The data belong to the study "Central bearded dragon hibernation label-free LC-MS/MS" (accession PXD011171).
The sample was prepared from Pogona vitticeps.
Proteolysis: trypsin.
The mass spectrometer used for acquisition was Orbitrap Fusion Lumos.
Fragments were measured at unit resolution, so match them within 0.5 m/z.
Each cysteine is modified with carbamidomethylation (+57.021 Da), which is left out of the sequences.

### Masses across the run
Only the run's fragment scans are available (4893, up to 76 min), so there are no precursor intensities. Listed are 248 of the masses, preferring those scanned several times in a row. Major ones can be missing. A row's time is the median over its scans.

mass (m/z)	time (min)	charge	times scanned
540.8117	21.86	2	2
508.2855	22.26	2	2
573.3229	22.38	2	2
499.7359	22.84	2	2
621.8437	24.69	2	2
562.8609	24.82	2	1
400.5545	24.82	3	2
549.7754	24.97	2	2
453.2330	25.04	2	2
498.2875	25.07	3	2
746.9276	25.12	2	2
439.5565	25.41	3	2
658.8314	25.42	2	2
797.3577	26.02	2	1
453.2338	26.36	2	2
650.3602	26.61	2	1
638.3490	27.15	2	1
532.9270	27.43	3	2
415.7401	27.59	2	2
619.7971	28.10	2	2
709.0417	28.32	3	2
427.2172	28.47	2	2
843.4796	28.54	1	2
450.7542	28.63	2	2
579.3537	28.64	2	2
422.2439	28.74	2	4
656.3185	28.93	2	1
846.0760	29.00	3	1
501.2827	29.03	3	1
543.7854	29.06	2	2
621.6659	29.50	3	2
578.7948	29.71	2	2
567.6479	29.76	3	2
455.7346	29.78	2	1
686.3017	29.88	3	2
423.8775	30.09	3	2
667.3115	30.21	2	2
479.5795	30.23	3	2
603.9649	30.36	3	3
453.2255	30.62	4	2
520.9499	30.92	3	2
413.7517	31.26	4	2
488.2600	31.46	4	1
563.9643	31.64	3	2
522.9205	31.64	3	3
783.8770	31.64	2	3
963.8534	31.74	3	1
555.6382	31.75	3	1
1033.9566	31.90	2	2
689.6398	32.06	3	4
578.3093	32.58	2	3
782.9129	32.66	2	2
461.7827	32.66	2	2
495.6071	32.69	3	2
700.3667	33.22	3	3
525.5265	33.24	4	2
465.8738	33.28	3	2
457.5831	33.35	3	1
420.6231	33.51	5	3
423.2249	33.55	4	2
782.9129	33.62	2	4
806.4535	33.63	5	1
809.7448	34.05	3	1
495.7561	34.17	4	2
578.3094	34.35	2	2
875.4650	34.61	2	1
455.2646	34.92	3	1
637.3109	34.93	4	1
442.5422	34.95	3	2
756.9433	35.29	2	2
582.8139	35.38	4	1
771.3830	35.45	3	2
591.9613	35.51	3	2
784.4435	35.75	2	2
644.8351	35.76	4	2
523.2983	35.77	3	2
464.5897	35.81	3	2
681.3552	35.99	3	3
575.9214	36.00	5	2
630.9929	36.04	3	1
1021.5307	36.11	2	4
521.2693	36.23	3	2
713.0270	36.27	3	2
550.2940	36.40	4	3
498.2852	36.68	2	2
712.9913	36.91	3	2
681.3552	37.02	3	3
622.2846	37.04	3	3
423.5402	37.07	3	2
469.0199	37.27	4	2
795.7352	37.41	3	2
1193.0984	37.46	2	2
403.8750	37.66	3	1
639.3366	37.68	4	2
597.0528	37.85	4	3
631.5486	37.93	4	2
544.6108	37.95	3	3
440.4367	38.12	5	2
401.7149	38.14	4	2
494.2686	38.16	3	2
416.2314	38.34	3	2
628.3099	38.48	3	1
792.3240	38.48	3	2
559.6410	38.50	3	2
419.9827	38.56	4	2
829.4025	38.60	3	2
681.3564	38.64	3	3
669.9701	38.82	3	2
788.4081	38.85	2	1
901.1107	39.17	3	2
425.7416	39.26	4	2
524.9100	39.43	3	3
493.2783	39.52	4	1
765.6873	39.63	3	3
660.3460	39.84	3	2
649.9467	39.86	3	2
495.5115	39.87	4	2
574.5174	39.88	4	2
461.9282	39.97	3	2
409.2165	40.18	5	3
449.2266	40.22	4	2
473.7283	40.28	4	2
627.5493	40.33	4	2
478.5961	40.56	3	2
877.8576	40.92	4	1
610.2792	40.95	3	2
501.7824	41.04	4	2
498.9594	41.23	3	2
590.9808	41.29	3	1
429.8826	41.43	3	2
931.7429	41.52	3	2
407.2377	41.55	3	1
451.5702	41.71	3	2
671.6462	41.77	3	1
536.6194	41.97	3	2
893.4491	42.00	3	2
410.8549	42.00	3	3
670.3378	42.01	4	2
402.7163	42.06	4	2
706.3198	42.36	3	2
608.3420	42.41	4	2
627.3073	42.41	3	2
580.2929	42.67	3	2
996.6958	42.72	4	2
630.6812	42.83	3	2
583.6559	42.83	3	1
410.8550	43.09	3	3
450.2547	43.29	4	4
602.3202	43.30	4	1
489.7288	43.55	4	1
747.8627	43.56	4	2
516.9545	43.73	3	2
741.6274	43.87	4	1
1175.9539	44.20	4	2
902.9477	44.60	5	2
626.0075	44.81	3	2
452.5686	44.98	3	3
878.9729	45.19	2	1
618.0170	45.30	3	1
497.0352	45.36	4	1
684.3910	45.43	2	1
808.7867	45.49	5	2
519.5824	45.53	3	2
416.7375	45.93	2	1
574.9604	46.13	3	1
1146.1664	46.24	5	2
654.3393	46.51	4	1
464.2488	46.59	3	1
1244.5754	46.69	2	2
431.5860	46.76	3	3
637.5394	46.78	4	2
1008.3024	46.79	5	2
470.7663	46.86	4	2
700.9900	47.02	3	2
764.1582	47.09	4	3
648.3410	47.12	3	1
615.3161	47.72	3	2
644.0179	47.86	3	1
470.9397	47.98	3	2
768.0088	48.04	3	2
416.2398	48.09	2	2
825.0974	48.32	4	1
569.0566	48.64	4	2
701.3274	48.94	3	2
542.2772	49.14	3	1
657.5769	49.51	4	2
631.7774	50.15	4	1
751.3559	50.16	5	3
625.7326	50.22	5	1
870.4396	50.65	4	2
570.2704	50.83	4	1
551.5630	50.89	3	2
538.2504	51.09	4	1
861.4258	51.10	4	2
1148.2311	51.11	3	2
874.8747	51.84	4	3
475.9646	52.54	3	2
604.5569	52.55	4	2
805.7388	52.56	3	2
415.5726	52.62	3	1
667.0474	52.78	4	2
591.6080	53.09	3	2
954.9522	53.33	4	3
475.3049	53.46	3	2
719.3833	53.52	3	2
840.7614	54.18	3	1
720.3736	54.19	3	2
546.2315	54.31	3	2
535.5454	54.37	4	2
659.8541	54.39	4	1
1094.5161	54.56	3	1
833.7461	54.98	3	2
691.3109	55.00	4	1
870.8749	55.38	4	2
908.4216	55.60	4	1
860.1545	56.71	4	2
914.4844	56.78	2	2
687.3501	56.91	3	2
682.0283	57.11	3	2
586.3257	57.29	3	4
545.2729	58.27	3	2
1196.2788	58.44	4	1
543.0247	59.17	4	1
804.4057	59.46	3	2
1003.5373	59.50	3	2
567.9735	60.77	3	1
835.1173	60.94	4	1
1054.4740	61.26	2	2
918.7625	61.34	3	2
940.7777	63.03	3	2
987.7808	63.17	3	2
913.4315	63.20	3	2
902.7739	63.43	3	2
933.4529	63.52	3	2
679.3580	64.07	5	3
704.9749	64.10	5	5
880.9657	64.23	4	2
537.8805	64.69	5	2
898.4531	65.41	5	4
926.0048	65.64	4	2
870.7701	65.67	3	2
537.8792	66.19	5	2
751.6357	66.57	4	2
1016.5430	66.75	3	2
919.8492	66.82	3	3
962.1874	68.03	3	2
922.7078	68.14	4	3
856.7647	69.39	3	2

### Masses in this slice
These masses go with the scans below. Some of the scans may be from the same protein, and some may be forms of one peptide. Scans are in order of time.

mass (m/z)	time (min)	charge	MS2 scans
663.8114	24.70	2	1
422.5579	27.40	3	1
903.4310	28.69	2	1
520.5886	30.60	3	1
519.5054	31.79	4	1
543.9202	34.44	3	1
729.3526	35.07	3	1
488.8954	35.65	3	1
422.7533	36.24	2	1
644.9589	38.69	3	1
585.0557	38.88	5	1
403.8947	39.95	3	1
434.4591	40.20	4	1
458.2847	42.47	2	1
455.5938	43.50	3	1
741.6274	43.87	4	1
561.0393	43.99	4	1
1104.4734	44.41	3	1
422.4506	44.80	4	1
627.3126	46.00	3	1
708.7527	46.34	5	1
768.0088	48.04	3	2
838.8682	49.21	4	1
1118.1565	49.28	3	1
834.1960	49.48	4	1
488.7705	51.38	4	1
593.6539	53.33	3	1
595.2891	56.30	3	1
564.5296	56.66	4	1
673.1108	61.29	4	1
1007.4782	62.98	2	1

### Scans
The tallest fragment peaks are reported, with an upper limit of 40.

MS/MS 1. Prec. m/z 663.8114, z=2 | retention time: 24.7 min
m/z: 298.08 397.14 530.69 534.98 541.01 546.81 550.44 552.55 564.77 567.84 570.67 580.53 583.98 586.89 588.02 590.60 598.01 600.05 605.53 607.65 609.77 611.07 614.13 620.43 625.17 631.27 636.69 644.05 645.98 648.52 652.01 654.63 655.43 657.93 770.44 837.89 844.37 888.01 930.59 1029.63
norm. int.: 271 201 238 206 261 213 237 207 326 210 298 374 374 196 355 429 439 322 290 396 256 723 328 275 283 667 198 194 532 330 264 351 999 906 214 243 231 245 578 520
ID: CHVCKTQHTR
How sure: almost certain
From: Dickkopf-related protein 3 (DKK3, A0ABM5F8Y1)
Ion assignments:
298.08: b(2)
397.14: b(3)
583.98: y(9)^2+
654.63: precursor-H2O^2+
770.44: y(6)
930.59: y(7)
1029.63: y(8)

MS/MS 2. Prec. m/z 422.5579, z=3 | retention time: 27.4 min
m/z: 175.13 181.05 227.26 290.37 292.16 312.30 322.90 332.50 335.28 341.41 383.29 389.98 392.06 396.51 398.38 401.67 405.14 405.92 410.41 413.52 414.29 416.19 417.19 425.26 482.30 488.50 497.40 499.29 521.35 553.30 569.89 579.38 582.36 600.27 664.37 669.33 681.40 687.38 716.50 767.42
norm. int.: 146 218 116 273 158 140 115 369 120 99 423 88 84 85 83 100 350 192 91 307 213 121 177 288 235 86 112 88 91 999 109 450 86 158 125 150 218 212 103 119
ID: SGKPETSPVAHR
How sure: almost certain
From: Rap guanine nucleotide exchange factor 2 (RAPGEF2, A0A6J0SL10)
Ion assignments:
175.13: y(1)
290.37: y(5)^2+
312.30: y(2)
335.28: b(7)-H2O^2+
383.29: y(3)
482.30: y(4)
497.40: y(9)^2+
499.29: b(5)
579.38: y(5)
582.36: b(6)-H2O
600.27: b(6)
669.33: b(7)-H2O
687.38: b(7)
767.42: y(7)

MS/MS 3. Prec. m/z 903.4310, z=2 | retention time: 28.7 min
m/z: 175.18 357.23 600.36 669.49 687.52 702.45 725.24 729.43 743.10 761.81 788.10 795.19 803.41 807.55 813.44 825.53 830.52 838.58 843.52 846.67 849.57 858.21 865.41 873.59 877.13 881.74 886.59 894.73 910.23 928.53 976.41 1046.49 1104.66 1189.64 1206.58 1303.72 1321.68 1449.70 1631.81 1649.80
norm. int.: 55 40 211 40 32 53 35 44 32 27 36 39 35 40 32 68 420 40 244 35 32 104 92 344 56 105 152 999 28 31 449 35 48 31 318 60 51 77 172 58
ID: LSRQDCTDKAQAQER
How sure: almost certain
From: Cilia- and flagella-associated protein 418 (CFAP418, A0A6J0SXG2)
Ion assignments:
175.18: y(1)
357.23: b(3)
600.36: b(5)
702.45: y(6)
725.24: y(12)^2+
803.41: y(13)^2+
813.44: y(7)-NH3
830.52: y(7)
843.52: b(7)-H2O
894.73: precursor-H2O^2+
928.53: y(8)-NH3
976.41: b(8)
1046.49: y(9)
1104.66: b(9)
1189.64: y(10)-NH3
1206.58: y(10)
1321.68: y(11)
1449.70: y(12)
1631.81: b(14)

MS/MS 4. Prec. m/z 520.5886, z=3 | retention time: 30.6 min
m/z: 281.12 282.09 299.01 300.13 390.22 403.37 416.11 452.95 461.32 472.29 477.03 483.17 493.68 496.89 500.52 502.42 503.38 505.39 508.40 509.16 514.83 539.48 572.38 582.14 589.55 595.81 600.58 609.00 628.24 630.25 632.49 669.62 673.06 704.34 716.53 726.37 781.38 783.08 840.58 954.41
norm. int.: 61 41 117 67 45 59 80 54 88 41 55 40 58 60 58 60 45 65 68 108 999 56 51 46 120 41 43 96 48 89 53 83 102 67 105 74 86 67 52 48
ID: QSQGREGLDQAQSR
How sure: almost certain
From: Rap guanine nucleotide exchange factor 2 (RAPGEF2, A0A6J0SL10)
Ion assignments:
390.22: y(3)
461.32: y(4)
502.42: y(9)^2+
514.83: precursor-H2O^3+
589.55: y(5)
609.00: y(11)^2+
673.06: y(12)^2+
704.34: y(6)
716.53: y(13)^2+

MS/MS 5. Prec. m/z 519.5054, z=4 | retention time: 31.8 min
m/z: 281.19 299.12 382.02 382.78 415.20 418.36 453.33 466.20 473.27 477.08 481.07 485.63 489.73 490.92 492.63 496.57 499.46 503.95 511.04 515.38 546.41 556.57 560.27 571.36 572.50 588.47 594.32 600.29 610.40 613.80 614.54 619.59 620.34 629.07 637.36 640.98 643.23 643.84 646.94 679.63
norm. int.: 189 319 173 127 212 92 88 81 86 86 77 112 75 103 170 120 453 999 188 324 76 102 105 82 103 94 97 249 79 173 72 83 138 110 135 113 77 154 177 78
ID: not identified

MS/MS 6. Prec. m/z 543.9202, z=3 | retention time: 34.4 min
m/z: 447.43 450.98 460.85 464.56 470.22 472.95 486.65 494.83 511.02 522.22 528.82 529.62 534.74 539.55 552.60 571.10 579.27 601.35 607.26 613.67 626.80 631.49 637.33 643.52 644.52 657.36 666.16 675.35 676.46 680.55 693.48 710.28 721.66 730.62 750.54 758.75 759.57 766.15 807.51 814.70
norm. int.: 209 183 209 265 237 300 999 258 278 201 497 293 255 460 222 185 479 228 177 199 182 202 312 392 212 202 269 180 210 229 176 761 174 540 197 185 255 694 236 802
ID: LNNHKEAIMDCER
How sure: almost certain
From: Small glutamine-rich tetratricopeptide repeat-containing protein beta isoform X1 (SGTB, A0A6J0SSJ4)
Ion assignments:
460.85: b(8)^2+
579.27: y(4)
607.26: b(5)
710.28: y(5)
807.51: b(7)

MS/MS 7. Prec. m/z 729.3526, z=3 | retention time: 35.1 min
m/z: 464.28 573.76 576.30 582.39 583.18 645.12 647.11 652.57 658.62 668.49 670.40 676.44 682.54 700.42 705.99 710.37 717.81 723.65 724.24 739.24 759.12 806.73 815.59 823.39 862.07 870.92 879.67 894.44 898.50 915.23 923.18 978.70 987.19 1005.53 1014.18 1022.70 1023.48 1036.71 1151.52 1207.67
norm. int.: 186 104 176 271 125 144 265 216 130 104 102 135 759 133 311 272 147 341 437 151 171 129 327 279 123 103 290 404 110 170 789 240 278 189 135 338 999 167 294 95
ID: AAAQSKLNNHKEAIMDCER
How sure: almost certain
From: Small glutamine-rich tetratricopeptide repeat-containing protein beta isoform X1 (SGTB, A0A6J0SSJ4)
Ion assignments:
464.28: y(3)
576.30: y(9)^2+
582.39: b(11)^2+
645.12: y(10)^2+
647.11: b(12)^2+
658.62: y(16)^3+
670.40: b(7)
682.54: b(13)^2+
705.99: y(18)^3+
710.37: y(5)
723.65: precursor-H2O^3+
739.24: b(14)^2+
759.12: y(12)^2+
815.59: y(13)^2+
823.39: y(6)
862.07: b(16)^2+
879.67: y(14)^2+
894.44: y(7)
898.50: b(9)
923.18: y(15)^2+
987.19: y(16)^2+
1005.53: y(8)-H2O
1022.70: y(17)^2+
1023.48: y(8)
1151.52: y(9)

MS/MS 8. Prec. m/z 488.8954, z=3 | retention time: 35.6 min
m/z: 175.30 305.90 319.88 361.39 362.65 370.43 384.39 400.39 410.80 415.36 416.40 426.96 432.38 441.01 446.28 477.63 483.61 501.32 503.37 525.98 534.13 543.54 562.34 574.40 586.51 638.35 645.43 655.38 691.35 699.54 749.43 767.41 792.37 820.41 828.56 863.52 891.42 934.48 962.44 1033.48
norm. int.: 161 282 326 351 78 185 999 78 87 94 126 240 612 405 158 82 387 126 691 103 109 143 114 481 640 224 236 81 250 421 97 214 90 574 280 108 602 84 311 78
ID: FREEEEAAAAGER
How sure: almost certain
From: Cilia- and flagella-associated protein 418 (CFAP418, A0A6J0SXG2)
Ion assignments:
175.30: y(1)
361.39: y(3)
410.80: b(6)^2+
415.36: b(3)-H2O or y(4)-NH3
416.40: b(3)-NH3
432.38: y(4)
446.28: b(7)^2+
503.37: y(5)
562.34: b(4)
574.40: y(6)
645.43: y(7)
691.35: b(5)
820.41: b(6)
891.42: b(7)
962.44: b(8)
1033.48: b(9)

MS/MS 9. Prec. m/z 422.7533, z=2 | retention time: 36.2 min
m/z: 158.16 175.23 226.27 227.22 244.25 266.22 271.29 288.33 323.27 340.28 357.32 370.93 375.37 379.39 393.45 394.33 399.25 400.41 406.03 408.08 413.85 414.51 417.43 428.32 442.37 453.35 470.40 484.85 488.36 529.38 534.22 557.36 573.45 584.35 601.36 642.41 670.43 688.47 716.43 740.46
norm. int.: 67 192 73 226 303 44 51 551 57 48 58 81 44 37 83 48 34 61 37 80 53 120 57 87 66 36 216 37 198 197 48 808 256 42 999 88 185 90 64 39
ID: unidentified

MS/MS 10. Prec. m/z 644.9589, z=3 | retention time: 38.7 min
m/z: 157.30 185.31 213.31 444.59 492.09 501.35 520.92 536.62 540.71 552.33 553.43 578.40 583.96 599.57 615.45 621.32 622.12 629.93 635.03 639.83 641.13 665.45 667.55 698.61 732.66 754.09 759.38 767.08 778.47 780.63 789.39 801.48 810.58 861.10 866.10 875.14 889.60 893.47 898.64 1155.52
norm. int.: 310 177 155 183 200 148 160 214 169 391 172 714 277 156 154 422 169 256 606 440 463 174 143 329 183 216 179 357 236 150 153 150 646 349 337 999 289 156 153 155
ID: ALESHCRADDLISHDGH
How sure: almost certain
From: Serine/threonine protein phosphatase 2A regulatory subunit (PPP2R5C, A0A6J0TLX9)
Ion assignments:
157.30: a(2)
185.31: b(2)
213.31: y(2)
520.92: b(9)^2+
540.71: y(10)^2+ or y(14)^3+
552.33: y(5)
553.43: y(5) 13C
578.40: b(10)^2+
583.96: y(15)^3+
621.32: y(16)^3+
635.03: b(11)^2+
665.45: y(6)
698.61: y(12)^2+
767.08: y(13)^2+
778.47: y(7)
801.48: y(14)-H2O^2+
810.58: y(14)^2+
861.10: b(15)^2+
866.10: y(15)-H2O^2+
875.14: y(15)^2+
889.60: b(16)^2+
893.47: y(8)
1155.52: b(10)

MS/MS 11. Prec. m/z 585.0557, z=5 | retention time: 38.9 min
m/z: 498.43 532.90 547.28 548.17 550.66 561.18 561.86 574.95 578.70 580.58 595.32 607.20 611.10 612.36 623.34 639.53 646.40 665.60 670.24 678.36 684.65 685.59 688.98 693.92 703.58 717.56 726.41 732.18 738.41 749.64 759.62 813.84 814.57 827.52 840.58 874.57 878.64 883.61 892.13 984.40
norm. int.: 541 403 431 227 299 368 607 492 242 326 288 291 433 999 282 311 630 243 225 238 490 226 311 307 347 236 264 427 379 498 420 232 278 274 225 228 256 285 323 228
ID: CYRCGETGHVAINCSKTSEVNCYR
How sure: highly likely
From: CCHC-type zinc finger nucleic acid binding protein (CNBP, A0A6J0UBS2)
Ion assignments:
498.43: y(3)
561.18: b(9)^2+
612.36: y(4)
646.40: b(11)^2+
759.62: y(12)^2+
874.57: b(15)-H2O^2+
883.61: b(15)^2+
984.40: b(8)

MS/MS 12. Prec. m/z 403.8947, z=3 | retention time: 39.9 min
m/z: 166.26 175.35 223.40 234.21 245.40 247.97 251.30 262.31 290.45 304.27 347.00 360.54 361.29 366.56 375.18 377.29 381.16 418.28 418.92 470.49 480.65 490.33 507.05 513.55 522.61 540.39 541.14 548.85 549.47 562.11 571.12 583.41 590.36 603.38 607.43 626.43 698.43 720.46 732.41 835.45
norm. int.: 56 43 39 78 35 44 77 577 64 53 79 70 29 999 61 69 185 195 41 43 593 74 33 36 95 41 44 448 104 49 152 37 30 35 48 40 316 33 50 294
ID: IHAREILDSR
How sure: almost certain
From: Beta-enolase (ENO3, A0ABM5EJR9)
Ion assignments:
175.35: y(1)
251.30: b(2)
262.31: y(2)
366.56: y(9)^3+ or y(6)^2+
377.29: y(3)
480.65: y(8)^2+
490.33: y(4)
548.85: y(9)^2+
590.36: b(5)-NH3
603.38: y(5)
607.43: b(5)
720.46: b(6)
732.41: y(6)

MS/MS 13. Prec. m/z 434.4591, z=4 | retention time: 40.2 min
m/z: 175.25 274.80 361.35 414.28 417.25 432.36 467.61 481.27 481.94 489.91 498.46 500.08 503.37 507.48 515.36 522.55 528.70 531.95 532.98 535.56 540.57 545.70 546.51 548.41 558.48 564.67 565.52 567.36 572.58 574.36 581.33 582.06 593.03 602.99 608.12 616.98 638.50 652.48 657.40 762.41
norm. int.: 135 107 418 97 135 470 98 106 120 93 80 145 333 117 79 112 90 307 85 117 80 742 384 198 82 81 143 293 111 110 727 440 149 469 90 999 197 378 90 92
Compared with scan 8, the neutral mass is about 270.14 Da heavier. Shared peaks include that scan's y(1), y(3), y(4), y(5) and y(6). Shifted by that mass, divided by the ion's charge: that scan's b(6)^2+ to 545.70 (b(8)^2+ here).
ID: NRFREEEEAAAAGER
How sure: almost certain
From: Cilia- and flagella-associated protein 418 (CFAP418, A0A6J0SXG2)
Ion assignments:
175.25: y(1)
361.35: y(3)
414.28: y(4)-H2O
432.36: y(4)
481.27: b(7)^2+
503.37: y(5)
545.70: b(8)^2+
572.58: b(9)-H2O^2+ or y(11)-H2O^2+
574.36: y(6)
581.33: y(11)^2+ or b(9)^2+
608.12: b(10)-H2O^2+
616.98: b(10)^2+
652.48: b(11)^2+

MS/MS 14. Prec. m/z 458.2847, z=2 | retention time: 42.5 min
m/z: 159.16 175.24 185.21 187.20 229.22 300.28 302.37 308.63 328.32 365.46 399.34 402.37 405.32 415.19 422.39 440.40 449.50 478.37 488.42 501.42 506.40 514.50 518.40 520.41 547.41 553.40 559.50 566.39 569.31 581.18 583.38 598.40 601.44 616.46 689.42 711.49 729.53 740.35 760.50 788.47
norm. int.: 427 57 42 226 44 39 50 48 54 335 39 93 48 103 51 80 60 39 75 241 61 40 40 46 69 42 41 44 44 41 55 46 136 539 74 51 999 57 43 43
ID: SVIANKVGK
How sure: about even
From: Striated muscle preferentially expressed protein kinase isoform X1 (SPEG, A0A6J0TNS4), if the peptide is right
Ion assignments:
159.16: a(2)
187.20: b(2)
300.28: b(3)
365.46: y(7)^2+
415.19: y(8)^2+
616.46: y(6)
729.53: y(7)

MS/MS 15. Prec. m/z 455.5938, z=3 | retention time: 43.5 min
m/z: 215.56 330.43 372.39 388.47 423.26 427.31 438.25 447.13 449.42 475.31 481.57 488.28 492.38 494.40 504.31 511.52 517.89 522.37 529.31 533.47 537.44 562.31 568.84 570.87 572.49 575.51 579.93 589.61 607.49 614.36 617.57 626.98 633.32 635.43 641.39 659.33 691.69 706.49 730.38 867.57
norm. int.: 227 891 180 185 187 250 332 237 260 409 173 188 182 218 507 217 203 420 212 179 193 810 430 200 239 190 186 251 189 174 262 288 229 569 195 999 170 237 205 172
ID: AHLTVLAPSSVNR
How sure: almost certain
From: Neurofascin isoform X1 (NFASC, A0ABM5G6X2)
Ion assignments:
330.43: y(6)^2+
423.26: b(4)
475.31: y(4)
494.40: a(5)
504.31: b(5)-H2O
522.37: b(5) or y(10)^2+
562.31: y(5)
635.43: b(6)
641.39: y(6)-H2O
659.33: y(6)
706.49: b(7)
730.38: y(7)

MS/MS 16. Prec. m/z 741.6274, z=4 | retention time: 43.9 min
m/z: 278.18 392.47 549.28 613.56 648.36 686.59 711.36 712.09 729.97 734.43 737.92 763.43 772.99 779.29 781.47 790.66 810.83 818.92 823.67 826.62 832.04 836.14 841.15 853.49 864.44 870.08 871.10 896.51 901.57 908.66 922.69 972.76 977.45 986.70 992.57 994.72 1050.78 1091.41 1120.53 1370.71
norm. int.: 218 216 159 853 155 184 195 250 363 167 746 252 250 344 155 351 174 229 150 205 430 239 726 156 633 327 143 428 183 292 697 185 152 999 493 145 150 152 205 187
ID: LSGHGGDPGQAGGEALVSPDGTVTEAPRTVK via the M+3 peak
How sure: about even
From: Adenosylhomocysteinase (AHCYL2, A0ABM5GLK1), if the peptide is right
Ion assignments:
779.29: y(15)^2+
826.62: y(16)-H2O^2+
901.57: y(8)
977.45: b(11)
992.57: y(20)^2+
1091.41: b(13)
1120.53: y(23)^2+
1370.71: y(13)

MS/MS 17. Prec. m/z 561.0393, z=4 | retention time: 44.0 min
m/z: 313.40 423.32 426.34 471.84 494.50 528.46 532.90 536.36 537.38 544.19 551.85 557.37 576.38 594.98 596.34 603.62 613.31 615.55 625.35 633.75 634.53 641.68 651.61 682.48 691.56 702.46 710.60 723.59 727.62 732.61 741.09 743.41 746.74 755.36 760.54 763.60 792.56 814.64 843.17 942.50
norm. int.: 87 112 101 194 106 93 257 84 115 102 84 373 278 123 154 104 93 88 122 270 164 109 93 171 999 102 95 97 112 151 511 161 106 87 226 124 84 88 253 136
ID: QLESVGFVDDSGNLKSPHRR
How sure: highly likely
From: Rab11 family-interacting protein 2 isoform X1 (RAB11FIP2, A0A6J0T0E7)
Ion assignments:
494.50: y(13)^3+
532.90: y(9)^2+
557.37: b(5)
576.38: y(10)^2+
596.34: b(6)-H2O
633.75: y(11)^2+
691.56: y(12)^2+
741.09: y(13)^2+
743.41: b(7)-H2O
814.64: y(14)^2+
843.17: y(15)^2+

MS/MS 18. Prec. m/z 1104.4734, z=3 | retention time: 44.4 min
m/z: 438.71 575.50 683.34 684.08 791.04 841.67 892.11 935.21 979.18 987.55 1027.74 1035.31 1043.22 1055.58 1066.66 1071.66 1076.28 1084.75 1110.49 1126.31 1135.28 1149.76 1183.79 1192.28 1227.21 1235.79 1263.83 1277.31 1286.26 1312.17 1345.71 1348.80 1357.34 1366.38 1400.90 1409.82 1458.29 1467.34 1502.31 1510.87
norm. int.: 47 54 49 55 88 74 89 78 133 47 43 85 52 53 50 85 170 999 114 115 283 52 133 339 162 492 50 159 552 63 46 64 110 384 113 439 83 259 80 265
ID: SGFSDSCTSNTPNSSTTSQSECLSSEELRR
How sure: almost certain
From: ubiquitinyl hydrolase 1 (ATXN3, A0A6J0UF89)
Ion assignments:
438.71: y(7)^2+
575.50: y(9)^2+
683.34: y(11)^2+
791.04: y(13)^2+
841.67: y(14)^2+
892.11: y(15)^2+
979.18: y(17)^2+
1043.22: b(10)
1084.75: y(19)^2+
1126.31: b(11)-H2O or y(20)-H2O^2+
1135.28: y(20)^2+
1149.76: y(9)
1192.28: y(21)^2+
1235.79: y(22)^2+
1277.31: y(23)-H2O^2+
1286.26: y(23)^2+
1357.34: y(24)-H2O^2+
1366.38: y(24)^2+
1400.90: y(25)-H2O^2+
1409.82: y(25)^2+
1458.29: y(26)-H2O^2+
1467.34: y(26)^2+
1510.87: y(27)^2+

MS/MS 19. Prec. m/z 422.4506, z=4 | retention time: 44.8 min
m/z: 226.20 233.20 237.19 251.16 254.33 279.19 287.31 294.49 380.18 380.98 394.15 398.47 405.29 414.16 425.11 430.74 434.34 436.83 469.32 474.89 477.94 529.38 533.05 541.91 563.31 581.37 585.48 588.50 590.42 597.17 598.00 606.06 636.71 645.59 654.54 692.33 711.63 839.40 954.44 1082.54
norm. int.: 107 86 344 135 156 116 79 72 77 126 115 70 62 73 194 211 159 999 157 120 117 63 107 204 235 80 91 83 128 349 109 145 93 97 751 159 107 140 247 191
ID: TYDPQKDFEEMRK
How sure: almost certain
From: Cytochrome c oxidase subunit 6C (COX6C, A0ABM5GCA5)
Ion assignments:
237.19: a(2)
380.18: b(3)
425.11: b(7)^2+
434.34: y(3)
436.83: y(10)^3+
474.89: y(11)^3+
477.94: y(7)^2+
529.38: y(12)^3+
541.91: y(8)^2+
563.31: y(4)
606.06: y(9)^2+
654.54: y(10)^2+
692.33: y(5)
839.40: y(6)
954.44: y(7)
1082.54: y(8)

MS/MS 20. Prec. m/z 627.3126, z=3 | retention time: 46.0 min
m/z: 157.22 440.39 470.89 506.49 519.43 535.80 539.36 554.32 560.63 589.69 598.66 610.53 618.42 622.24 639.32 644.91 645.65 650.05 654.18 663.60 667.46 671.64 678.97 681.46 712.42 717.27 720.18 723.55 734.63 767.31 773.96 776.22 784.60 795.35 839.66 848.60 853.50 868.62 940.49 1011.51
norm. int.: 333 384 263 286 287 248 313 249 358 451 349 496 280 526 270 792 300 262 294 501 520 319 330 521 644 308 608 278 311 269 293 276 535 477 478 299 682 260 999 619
ID: ALQELENAASGDAAVHQR
How sure: almost certain
From: Regulation of nuclear pre-mRNA domain-containing protein 1A (RPRD1A, A0A6J0UKH4)
Ion assignments:
157.22: a(2)
440.39: y(3)
470.89: y(9)^2+ or b(9)^2+
506.49: y(10)^2+
539.36: y(4)
598.66: y(12)^2+
610.53: y(5)
663.60: y(13)^2+
671.64: b(14)^2+
681.46: y(6)
720.18: y(14)^2+
784.60: y(15)^2+
848.60: y(16)^2+
853.50: y(8)
940.49: y(9) or b(9)
1011.51: y(10)

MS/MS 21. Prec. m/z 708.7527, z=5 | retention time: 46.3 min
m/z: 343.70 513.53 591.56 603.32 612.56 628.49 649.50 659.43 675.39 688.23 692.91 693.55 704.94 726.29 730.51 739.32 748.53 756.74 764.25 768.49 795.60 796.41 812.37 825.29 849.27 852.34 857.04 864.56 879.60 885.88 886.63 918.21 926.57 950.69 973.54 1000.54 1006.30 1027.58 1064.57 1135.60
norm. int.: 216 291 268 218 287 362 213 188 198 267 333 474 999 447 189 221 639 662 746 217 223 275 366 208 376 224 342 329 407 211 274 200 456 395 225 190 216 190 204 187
ID: LGHGLLSGEYSKPATSDGEQQSDQKGIQDGIAPR
How sure: highly likely
From: Ubiquitin carboxyl-terminal hydrolase (USP5, A0A6J0UGH6)
Ion assignments:
513.53: y(5)
591.56: b(6)
628.49: y(6)
649.50: y(12)^2+
748.53: b(22)^3+
756.74: y(7) or b(15)^2+
864.56: b(9)
926.57: y(9)
950.69: b(19)^2+
1027.58: b(10)

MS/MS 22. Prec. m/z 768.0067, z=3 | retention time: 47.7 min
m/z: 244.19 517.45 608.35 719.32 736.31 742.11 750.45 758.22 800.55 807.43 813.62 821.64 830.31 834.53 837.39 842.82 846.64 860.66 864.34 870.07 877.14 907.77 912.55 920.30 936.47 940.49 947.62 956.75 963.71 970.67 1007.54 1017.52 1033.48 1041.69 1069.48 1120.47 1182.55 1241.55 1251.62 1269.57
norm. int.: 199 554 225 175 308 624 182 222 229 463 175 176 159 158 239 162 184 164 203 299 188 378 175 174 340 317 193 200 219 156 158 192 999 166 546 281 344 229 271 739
ID: AYTGREFDELSPEAQSDACR
How sure: highly likely
From: a variant or close relative of Calcium-transporting ATPase (ATP2A1, A0ABM5GSL3)
Ion assignments:
517.45: y(9)^2+
608.35: y(5)
719.32: y(6)-NH3
736.31: y(6)
807.43: y(7)
936.47: y(8)
940.49: b(8)
1033.48: y(9)
1069.48: b(9)
1120.47: y(10)
1182.55: b(10)
1251.62: b(11)-H2O
1269.57: b(11)

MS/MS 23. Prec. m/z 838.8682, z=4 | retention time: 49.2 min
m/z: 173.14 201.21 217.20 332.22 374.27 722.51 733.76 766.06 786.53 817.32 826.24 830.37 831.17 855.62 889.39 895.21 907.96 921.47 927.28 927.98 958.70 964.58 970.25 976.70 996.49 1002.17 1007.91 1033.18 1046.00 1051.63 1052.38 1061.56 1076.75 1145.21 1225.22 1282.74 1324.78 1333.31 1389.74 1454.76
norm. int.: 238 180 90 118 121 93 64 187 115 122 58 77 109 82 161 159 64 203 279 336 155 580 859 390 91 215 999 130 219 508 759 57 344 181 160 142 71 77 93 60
ID: SLMLENTDCHSIYEESPERCDTPVDAQR
How sure: almost certain
From: WD repeat-containing protein 47 isoform X1 (WDR47, A0A6J0SZY9)
Ion assignments:
173.14: a(2)
201.21: b(2)
332.22: b(3)
374.27: y(3)
722.51: y(12)^2+
766.06: y(13)^2+
786.53: y(7)
817.32: y(20)^3+
830.37: y(14)^2+
855.62: y(21)^3+
889.39: y(22)^3+
895.21: y(15)^2+
927.28: y(23)^3+
970.25: y(24)^3+
976.70: y(16)^2+
1007.91: y(25)^3+
1033.18: y(17)^2+
1051.63: y(26)^3+
1061.56: y(9)
1076.75: y(18)^2+
1145.21: y(19)^2+
1225.22: y(20)^2+
1282.74: y(21)^2+
1333.31: y(22)^2+
1454.76: y(24)^2+

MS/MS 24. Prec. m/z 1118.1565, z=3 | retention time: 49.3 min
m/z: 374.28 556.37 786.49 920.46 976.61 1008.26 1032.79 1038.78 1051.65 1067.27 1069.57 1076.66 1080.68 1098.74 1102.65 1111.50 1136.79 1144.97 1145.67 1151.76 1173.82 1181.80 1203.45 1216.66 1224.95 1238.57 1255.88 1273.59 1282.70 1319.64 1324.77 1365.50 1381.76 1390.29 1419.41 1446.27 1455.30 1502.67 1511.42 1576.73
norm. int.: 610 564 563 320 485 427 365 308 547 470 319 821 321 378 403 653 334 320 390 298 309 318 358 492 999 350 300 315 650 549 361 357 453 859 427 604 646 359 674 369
The same neutral mass as scan 23, in a different charge state and at about the same time. The peaks in common include scan 23's y(7), y(16)^2+, y(17)^2+, y(18)^2+, y(19)^2+, y(20)^2+, y(21)^2+ and y(26)^3+.
ID: SLMLENTDCHSIYEESPERCDTPVDAQR
How sure: highly likely
From: WD repeat-containing protein 47 isoform X1 (WDR47, A0A6J0SZY9)
Ion assignments:
374.28: y(3)
786.49: y(7)
976.61: y(16)^2+
1032.79: y(17)^2+
1051.65: y(26)^3+
1076.66: y(18)^2+
1144.97: y(19)^2+
1224.95: y(20)^2+
1282.70: y(21)^2+
1390.29: y(23)^2+
1511.42: y(25)^2+
1576.73: y(26)^2+

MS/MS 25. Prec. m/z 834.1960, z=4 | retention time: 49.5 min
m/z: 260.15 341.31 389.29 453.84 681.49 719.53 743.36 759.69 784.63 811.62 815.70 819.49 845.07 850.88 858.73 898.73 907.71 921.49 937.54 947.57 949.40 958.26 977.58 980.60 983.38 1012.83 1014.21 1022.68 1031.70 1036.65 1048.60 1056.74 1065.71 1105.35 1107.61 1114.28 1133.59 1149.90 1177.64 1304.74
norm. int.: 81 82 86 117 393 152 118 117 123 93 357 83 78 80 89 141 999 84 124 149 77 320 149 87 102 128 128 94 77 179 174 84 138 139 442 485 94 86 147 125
ID: MQEPLKPIVAPSQTPSPQNLEAAPQPPPRSK
How sure: almost certain
From: phosphoinositide 5-phosphatase (SYNJ1, A0A6J0TTL3)
Ion assignments:
260.15: b(2)
341.31: y(6)^2+
389.29: b(3)
453.84: y(8)^2+
681.49: y(6)
743.36: y(21)^3+
815.70: y(15)^2+
898.73: y(17)-H2O^2+
907.71: y(17)^2+
937.54: b(8)
958.26: y(18)^2+
977.58: y(9)
1022.68: b(19)^2+
1031.70: y(10)-NH3
1036.65: b(9)
1048.60: y(10)
1056.74: y(20)-H2O^2+
1065.71: y(20)^2+
1107.61: b(10)
1114.28: y(21)^2+
1149.90: y(22)^2+
1177.64: y(11)

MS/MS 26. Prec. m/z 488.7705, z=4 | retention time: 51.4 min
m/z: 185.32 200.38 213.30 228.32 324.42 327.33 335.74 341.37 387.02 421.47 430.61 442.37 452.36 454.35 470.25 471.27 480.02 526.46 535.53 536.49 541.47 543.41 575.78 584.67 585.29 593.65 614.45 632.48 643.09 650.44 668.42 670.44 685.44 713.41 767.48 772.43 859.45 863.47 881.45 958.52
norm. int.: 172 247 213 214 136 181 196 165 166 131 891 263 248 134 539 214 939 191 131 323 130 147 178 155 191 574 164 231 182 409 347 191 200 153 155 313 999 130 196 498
ID: QLVEPTVNLVSSAAHMKK
How sure: almost certain
From: Mitochondrial proton/calcium exchanger protein (LETM1, A0A6J0ULH2)
Ion assignments:
470.25: b(4)
471.27: b(4) 13C
480.02: y(9)^2+
536.49: y(10)^2+
543.41: y(4)
593.65: y(11)^2+
614.45: y(5)
643.09: y(12)^2+
650.44: b(6)-H2O
668.42: b(6)
685.44: y(6)
767.48: b(7)
772.43: y(7)
859.45: y(8)
863.47: b(8)-H2O
881.45: b(8)
958.52: y(9)

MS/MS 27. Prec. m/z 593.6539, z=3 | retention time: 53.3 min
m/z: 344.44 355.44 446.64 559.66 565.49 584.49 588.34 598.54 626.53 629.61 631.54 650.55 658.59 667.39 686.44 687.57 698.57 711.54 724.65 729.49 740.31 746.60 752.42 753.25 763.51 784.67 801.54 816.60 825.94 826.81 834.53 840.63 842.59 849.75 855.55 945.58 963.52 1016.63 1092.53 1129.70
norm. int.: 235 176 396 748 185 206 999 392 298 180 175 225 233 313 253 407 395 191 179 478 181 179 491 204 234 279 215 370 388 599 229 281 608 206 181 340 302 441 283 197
ID: KFDQMLAEEKLISAR
How sure: almost certain
From: Myosin-10-like isoform X1 (LOC110081888, A0ABM5EIA5)
Ion assignments:
344.44: y(6)^2+
565.49: y(10)^2+
658.59: b(11)-H2O^2+
667.39: b(11)^2+
687.57: y(6)
752.42: y(13)^2+
763.51: b(6)
816.60: y(7)
825.94: y(14)^2+
834.53: b(7)
945.58: y(8)
963.52: b(8)
1016.63: y(9)
1092.53: b(9)
1129.70: y(10)

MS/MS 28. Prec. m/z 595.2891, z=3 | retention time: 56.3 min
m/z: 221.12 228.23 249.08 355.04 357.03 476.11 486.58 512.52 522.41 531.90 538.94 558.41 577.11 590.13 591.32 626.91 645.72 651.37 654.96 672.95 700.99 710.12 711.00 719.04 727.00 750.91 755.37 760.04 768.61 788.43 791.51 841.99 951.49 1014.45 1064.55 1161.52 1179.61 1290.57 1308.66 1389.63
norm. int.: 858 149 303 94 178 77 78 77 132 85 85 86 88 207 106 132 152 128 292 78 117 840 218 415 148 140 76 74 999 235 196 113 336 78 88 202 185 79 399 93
ID: TFVQEDIYHEFVEK
How sure: almost certain
From: Aldehyde dehydrogenase, mitochondrial (ALDH2, A0ABM5F359)
Ion assignments:
221.12: a(2)
249.08: b(2)
512.52: y(12)^3+
522.41: y(4)
558.41: b(9)-H2O^2+
590.13: y(9)^2+
651.37: y(5)
654.96: y(10)^2+
719.04: y(11)^2+
768.61: y(12)^2+
788.43: y(6)
841.99: y(13)^2+
951.49: y(7)
1064.55: y(8)
1179.61: y(9)
1290.57: y(10)-H2O
1308.66: y(10)

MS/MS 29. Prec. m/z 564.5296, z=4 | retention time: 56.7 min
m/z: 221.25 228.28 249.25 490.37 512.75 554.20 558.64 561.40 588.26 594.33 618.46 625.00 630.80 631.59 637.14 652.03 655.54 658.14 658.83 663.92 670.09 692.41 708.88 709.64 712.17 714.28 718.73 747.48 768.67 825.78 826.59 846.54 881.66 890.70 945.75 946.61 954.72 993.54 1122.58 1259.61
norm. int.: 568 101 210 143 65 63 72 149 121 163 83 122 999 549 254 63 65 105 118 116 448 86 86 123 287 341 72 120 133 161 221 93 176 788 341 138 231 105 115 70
Relative to scan 28, the neutral mass is about 471.24 Da heavier. The peaks in common include scan 28's b(2). Moved by the same mass, divided by the ion's charge: that scan's y(4) to 993.54 (y(8) here), y(5) to 1122.58 (y(9) here), y(6) to 1259.61 (y(10) here), y(9)^2+ to 825.78 (y(13)^2+ here), y(10)^2+ to 890.70 (y(14)^2+ here).
ID: TFVQEDIYHEFVEKSVER
How sure: almost certain
From: Aldehyde dehydrogenase, mitochondrial (ALDH2, A0ABM5F359)
Ion assignments:
221.25: a(2)
249.25: b(2)
490.37: y(4)
512.75: y(12)^3+
588.26: b(5)-NH3 or y(14)-H2O^3+
594.33: y(14)^3+
618.46: y(5)
630.80: y(10)^2+
637.14: y(15)^3+
670.09: y(16)^3+
692.41: a(6)
712.17: y(11)^2+
718.73: y(17)^3+
747.48: y(6)
768.67: y(12)^2+
825.78: y(13)^2+
846.54: y(7)
881.66: y(14)-H2O^2+
890.70: y(14)^2+
945.75: y(15)-H2O^2+
954.72: y(15)^2+
993.54: y(8)
1122.58: y(9)
1259.61: y(10)

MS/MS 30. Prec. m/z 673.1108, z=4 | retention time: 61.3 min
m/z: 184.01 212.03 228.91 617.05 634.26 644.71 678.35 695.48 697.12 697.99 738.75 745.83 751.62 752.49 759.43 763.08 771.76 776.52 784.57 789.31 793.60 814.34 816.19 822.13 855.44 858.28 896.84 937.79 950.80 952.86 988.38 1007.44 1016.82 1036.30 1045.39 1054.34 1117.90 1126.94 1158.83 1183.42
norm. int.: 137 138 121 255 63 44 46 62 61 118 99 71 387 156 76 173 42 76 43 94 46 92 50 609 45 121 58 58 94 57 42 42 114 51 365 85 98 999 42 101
ID: VQPIYGGTNEIMKELIARDIVSDK
How sure: highly likely
From: Long-chain specific acyl-CoA dehydrogenase, mitochondrial (ACADL, A0ABM5ELA1)
Ion assignments:
678.35: y(18)^3+
751.62: y(20)^3+
759.43: y(13)^2+
789.31: y(21)^3+
814.34: y(7)-H2O
858.28: y(23)-H2O^3+
937.79: y(16)^2+
988.38: y(17)^2+
1016.82: y(18)^2+ or y(9)
1045.39: y(19)^2+
1117.90: y(20)-H2O^2+ or y(20)-NH3^2+
1126.94: y(20)^2+
1183.42: y(21)^2+

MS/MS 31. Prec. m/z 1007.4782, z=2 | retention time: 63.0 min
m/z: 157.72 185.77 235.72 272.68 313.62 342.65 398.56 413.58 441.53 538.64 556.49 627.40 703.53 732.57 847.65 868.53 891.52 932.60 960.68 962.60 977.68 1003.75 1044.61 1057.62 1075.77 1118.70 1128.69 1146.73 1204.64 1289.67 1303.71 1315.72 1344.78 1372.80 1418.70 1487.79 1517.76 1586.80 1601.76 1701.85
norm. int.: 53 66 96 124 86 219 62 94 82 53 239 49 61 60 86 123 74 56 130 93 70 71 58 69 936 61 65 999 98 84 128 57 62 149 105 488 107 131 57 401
ID: AIVEYRDLDAPEDVDFF
How sure: almost certain
From: Serrate RNA effector molecule homolog (SRRT, A0A6J0U415)
Ion assignments:
413.58: b(4)
538.64: b(9)^2+
732.57: b(6)
847.65: b(7)
868.53: y(7)
932.60: a(8)
960.68: b(8)
1057.62: b(9)-H2O
1075.77: b(9)
1118.70: a(10)
1128.69: b(10)-H2O
1146.73: b(10)
1344.78: a(12)
1372.80: b(12)
1487.79: b(13)
1586.80: b(14)
1601.76: y(13)
1701.85: b(15)

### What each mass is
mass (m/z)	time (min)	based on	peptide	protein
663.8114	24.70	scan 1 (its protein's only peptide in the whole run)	CHVCKTQHTR	DKK3 (rests on one peptide)
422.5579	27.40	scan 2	SGKPETSPVAHR	RAPGEF2
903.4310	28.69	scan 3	LSRQDCTDKAQAQER	CFAP418
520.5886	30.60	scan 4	QSQGREGLDQAQSR	RAPGEF2
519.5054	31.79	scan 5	no label	-
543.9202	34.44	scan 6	LNNHKEAIMDCER	SGTB
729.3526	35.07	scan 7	AAAQSKLNNHKEAIMDCER	SGTB
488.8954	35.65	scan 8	FREEEEAAAAGER	CFAP418
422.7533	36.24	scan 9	no label	-
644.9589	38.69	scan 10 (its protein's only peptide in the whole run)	ALESHCRADDLISHDGH	PPP2R5C (rests on one peptide)
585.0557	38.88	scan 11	CYRCGETGHVAINCSKTSEVNCYR	CNBP
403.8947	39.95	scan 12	IHAREILDSR	ENO3
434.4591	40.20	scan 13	NRFREEEEAAAAGER	CFAP418
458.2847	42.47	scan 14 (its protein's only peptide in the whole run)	SVIANKVGK (only a guess)	SPEG, if the peptide is right (rests on one peptide)
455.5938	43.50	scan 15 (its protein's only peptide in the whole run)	AHLTVLAPSSVNR	NFASC (rests on one peptide)
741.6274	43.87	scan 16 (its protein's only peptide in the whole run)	LSGHGGDPGQAGGEALVSPDGTVTEAPRTVK via the M+3 peak (uncertain)	AHCYL2, if the peptide is right (rests on one peptide)
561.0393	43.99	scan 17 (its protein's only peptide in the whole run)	QLESVGFVDDSGNLKSPHRR	RAB11FIP2 (rests on one peptide)
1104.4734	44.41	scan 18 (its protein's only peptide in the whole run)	SGFSDSCTSNTPNSSTTSQSECLSSEELRR	ATXN3 (rests on one peptide)
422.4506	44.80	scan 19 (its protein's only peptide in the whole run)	TYDPQKDFEEMRK	COX6C (rests on one peptide)
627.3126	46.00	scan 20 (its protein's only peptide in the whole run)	ALQELENAASGDAAVHQR	RPRD1A (rests on one peptide)
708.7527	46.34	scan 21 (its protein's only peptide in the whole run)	LGHGLLSGEYSKPATSDGEQQSDQKGIQDGIAPR	USP5 (rests on one peptide)
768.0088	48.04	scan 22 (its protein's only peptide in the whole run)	AYTGREFDELSPEAQSDACR	a variant or close relative of ATP2A1 (rests on one peptide)
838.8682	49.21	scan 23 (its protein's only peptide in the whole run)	SLMLENTDCHSIYEESPERCDTPVDAQR	WDR47 (rests on one peptide)
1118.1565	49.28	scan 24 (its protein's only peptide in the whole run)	SLMLENTDCHSIYEESPERCDTPVDAQR	WDR47 (rests on one peptide)
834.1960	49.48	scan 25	MQEPLKPIVAPSQTPSPQNLEAAPQPPPRSK	SYNJ1
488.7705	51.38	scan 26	QLVEPTVNLVSSAAHMKK	LETM1
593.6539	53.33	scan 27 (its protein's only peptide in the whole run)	KFDQMLAEEKLISAR	Myosin-10-like isoform X1 (A0ABM5EIA5) (rests on one peptide)
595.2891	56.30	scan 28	TFVQEDIYHEFVEK	ALDH2
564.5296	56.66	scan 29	TFVQEDIYHEFVEKSVER	ALDH2
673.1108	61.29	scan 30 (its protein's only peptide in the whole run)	VQPIYGGTNEIMKELIARDIVSDK	ACADL (rests on one peptide)
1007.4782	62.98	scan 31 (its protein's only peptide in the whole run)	AIVEYRDLDAPEDVDFF	SRRT (rests on one peptide)

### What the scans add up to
- Scans 2 and 4: 2 peptides of Rap guanine nucleotide exchange factor 2 (RAPGEF2, A0A6J0SL10). These scans cover residues 1177-1188 and 1463-1476 of its 1651 residues.
- Scans 3, 8 and 13: 3 peptides of Cilia- and flagella-associated protein 418 (CFAP418, A0A6J0SXG2). These scans cover residues 19-33 and 36-50 of its 215 residues.
- Scans 6 and 7: 2 peptides of Small glutamine-rich tetratricopeptide repeat-containing protein beta isoform X1 (SGTB, A0A6J0SSJ4). These scans cover residues 274-292 of its 452 residues.
- Scans 28 and 29: 2 peptides of Aldehyde dehydrogenase, mitochondrial (ALDH2, A0ABM5F359). These scans cover residues 329-346 of its 521 residues.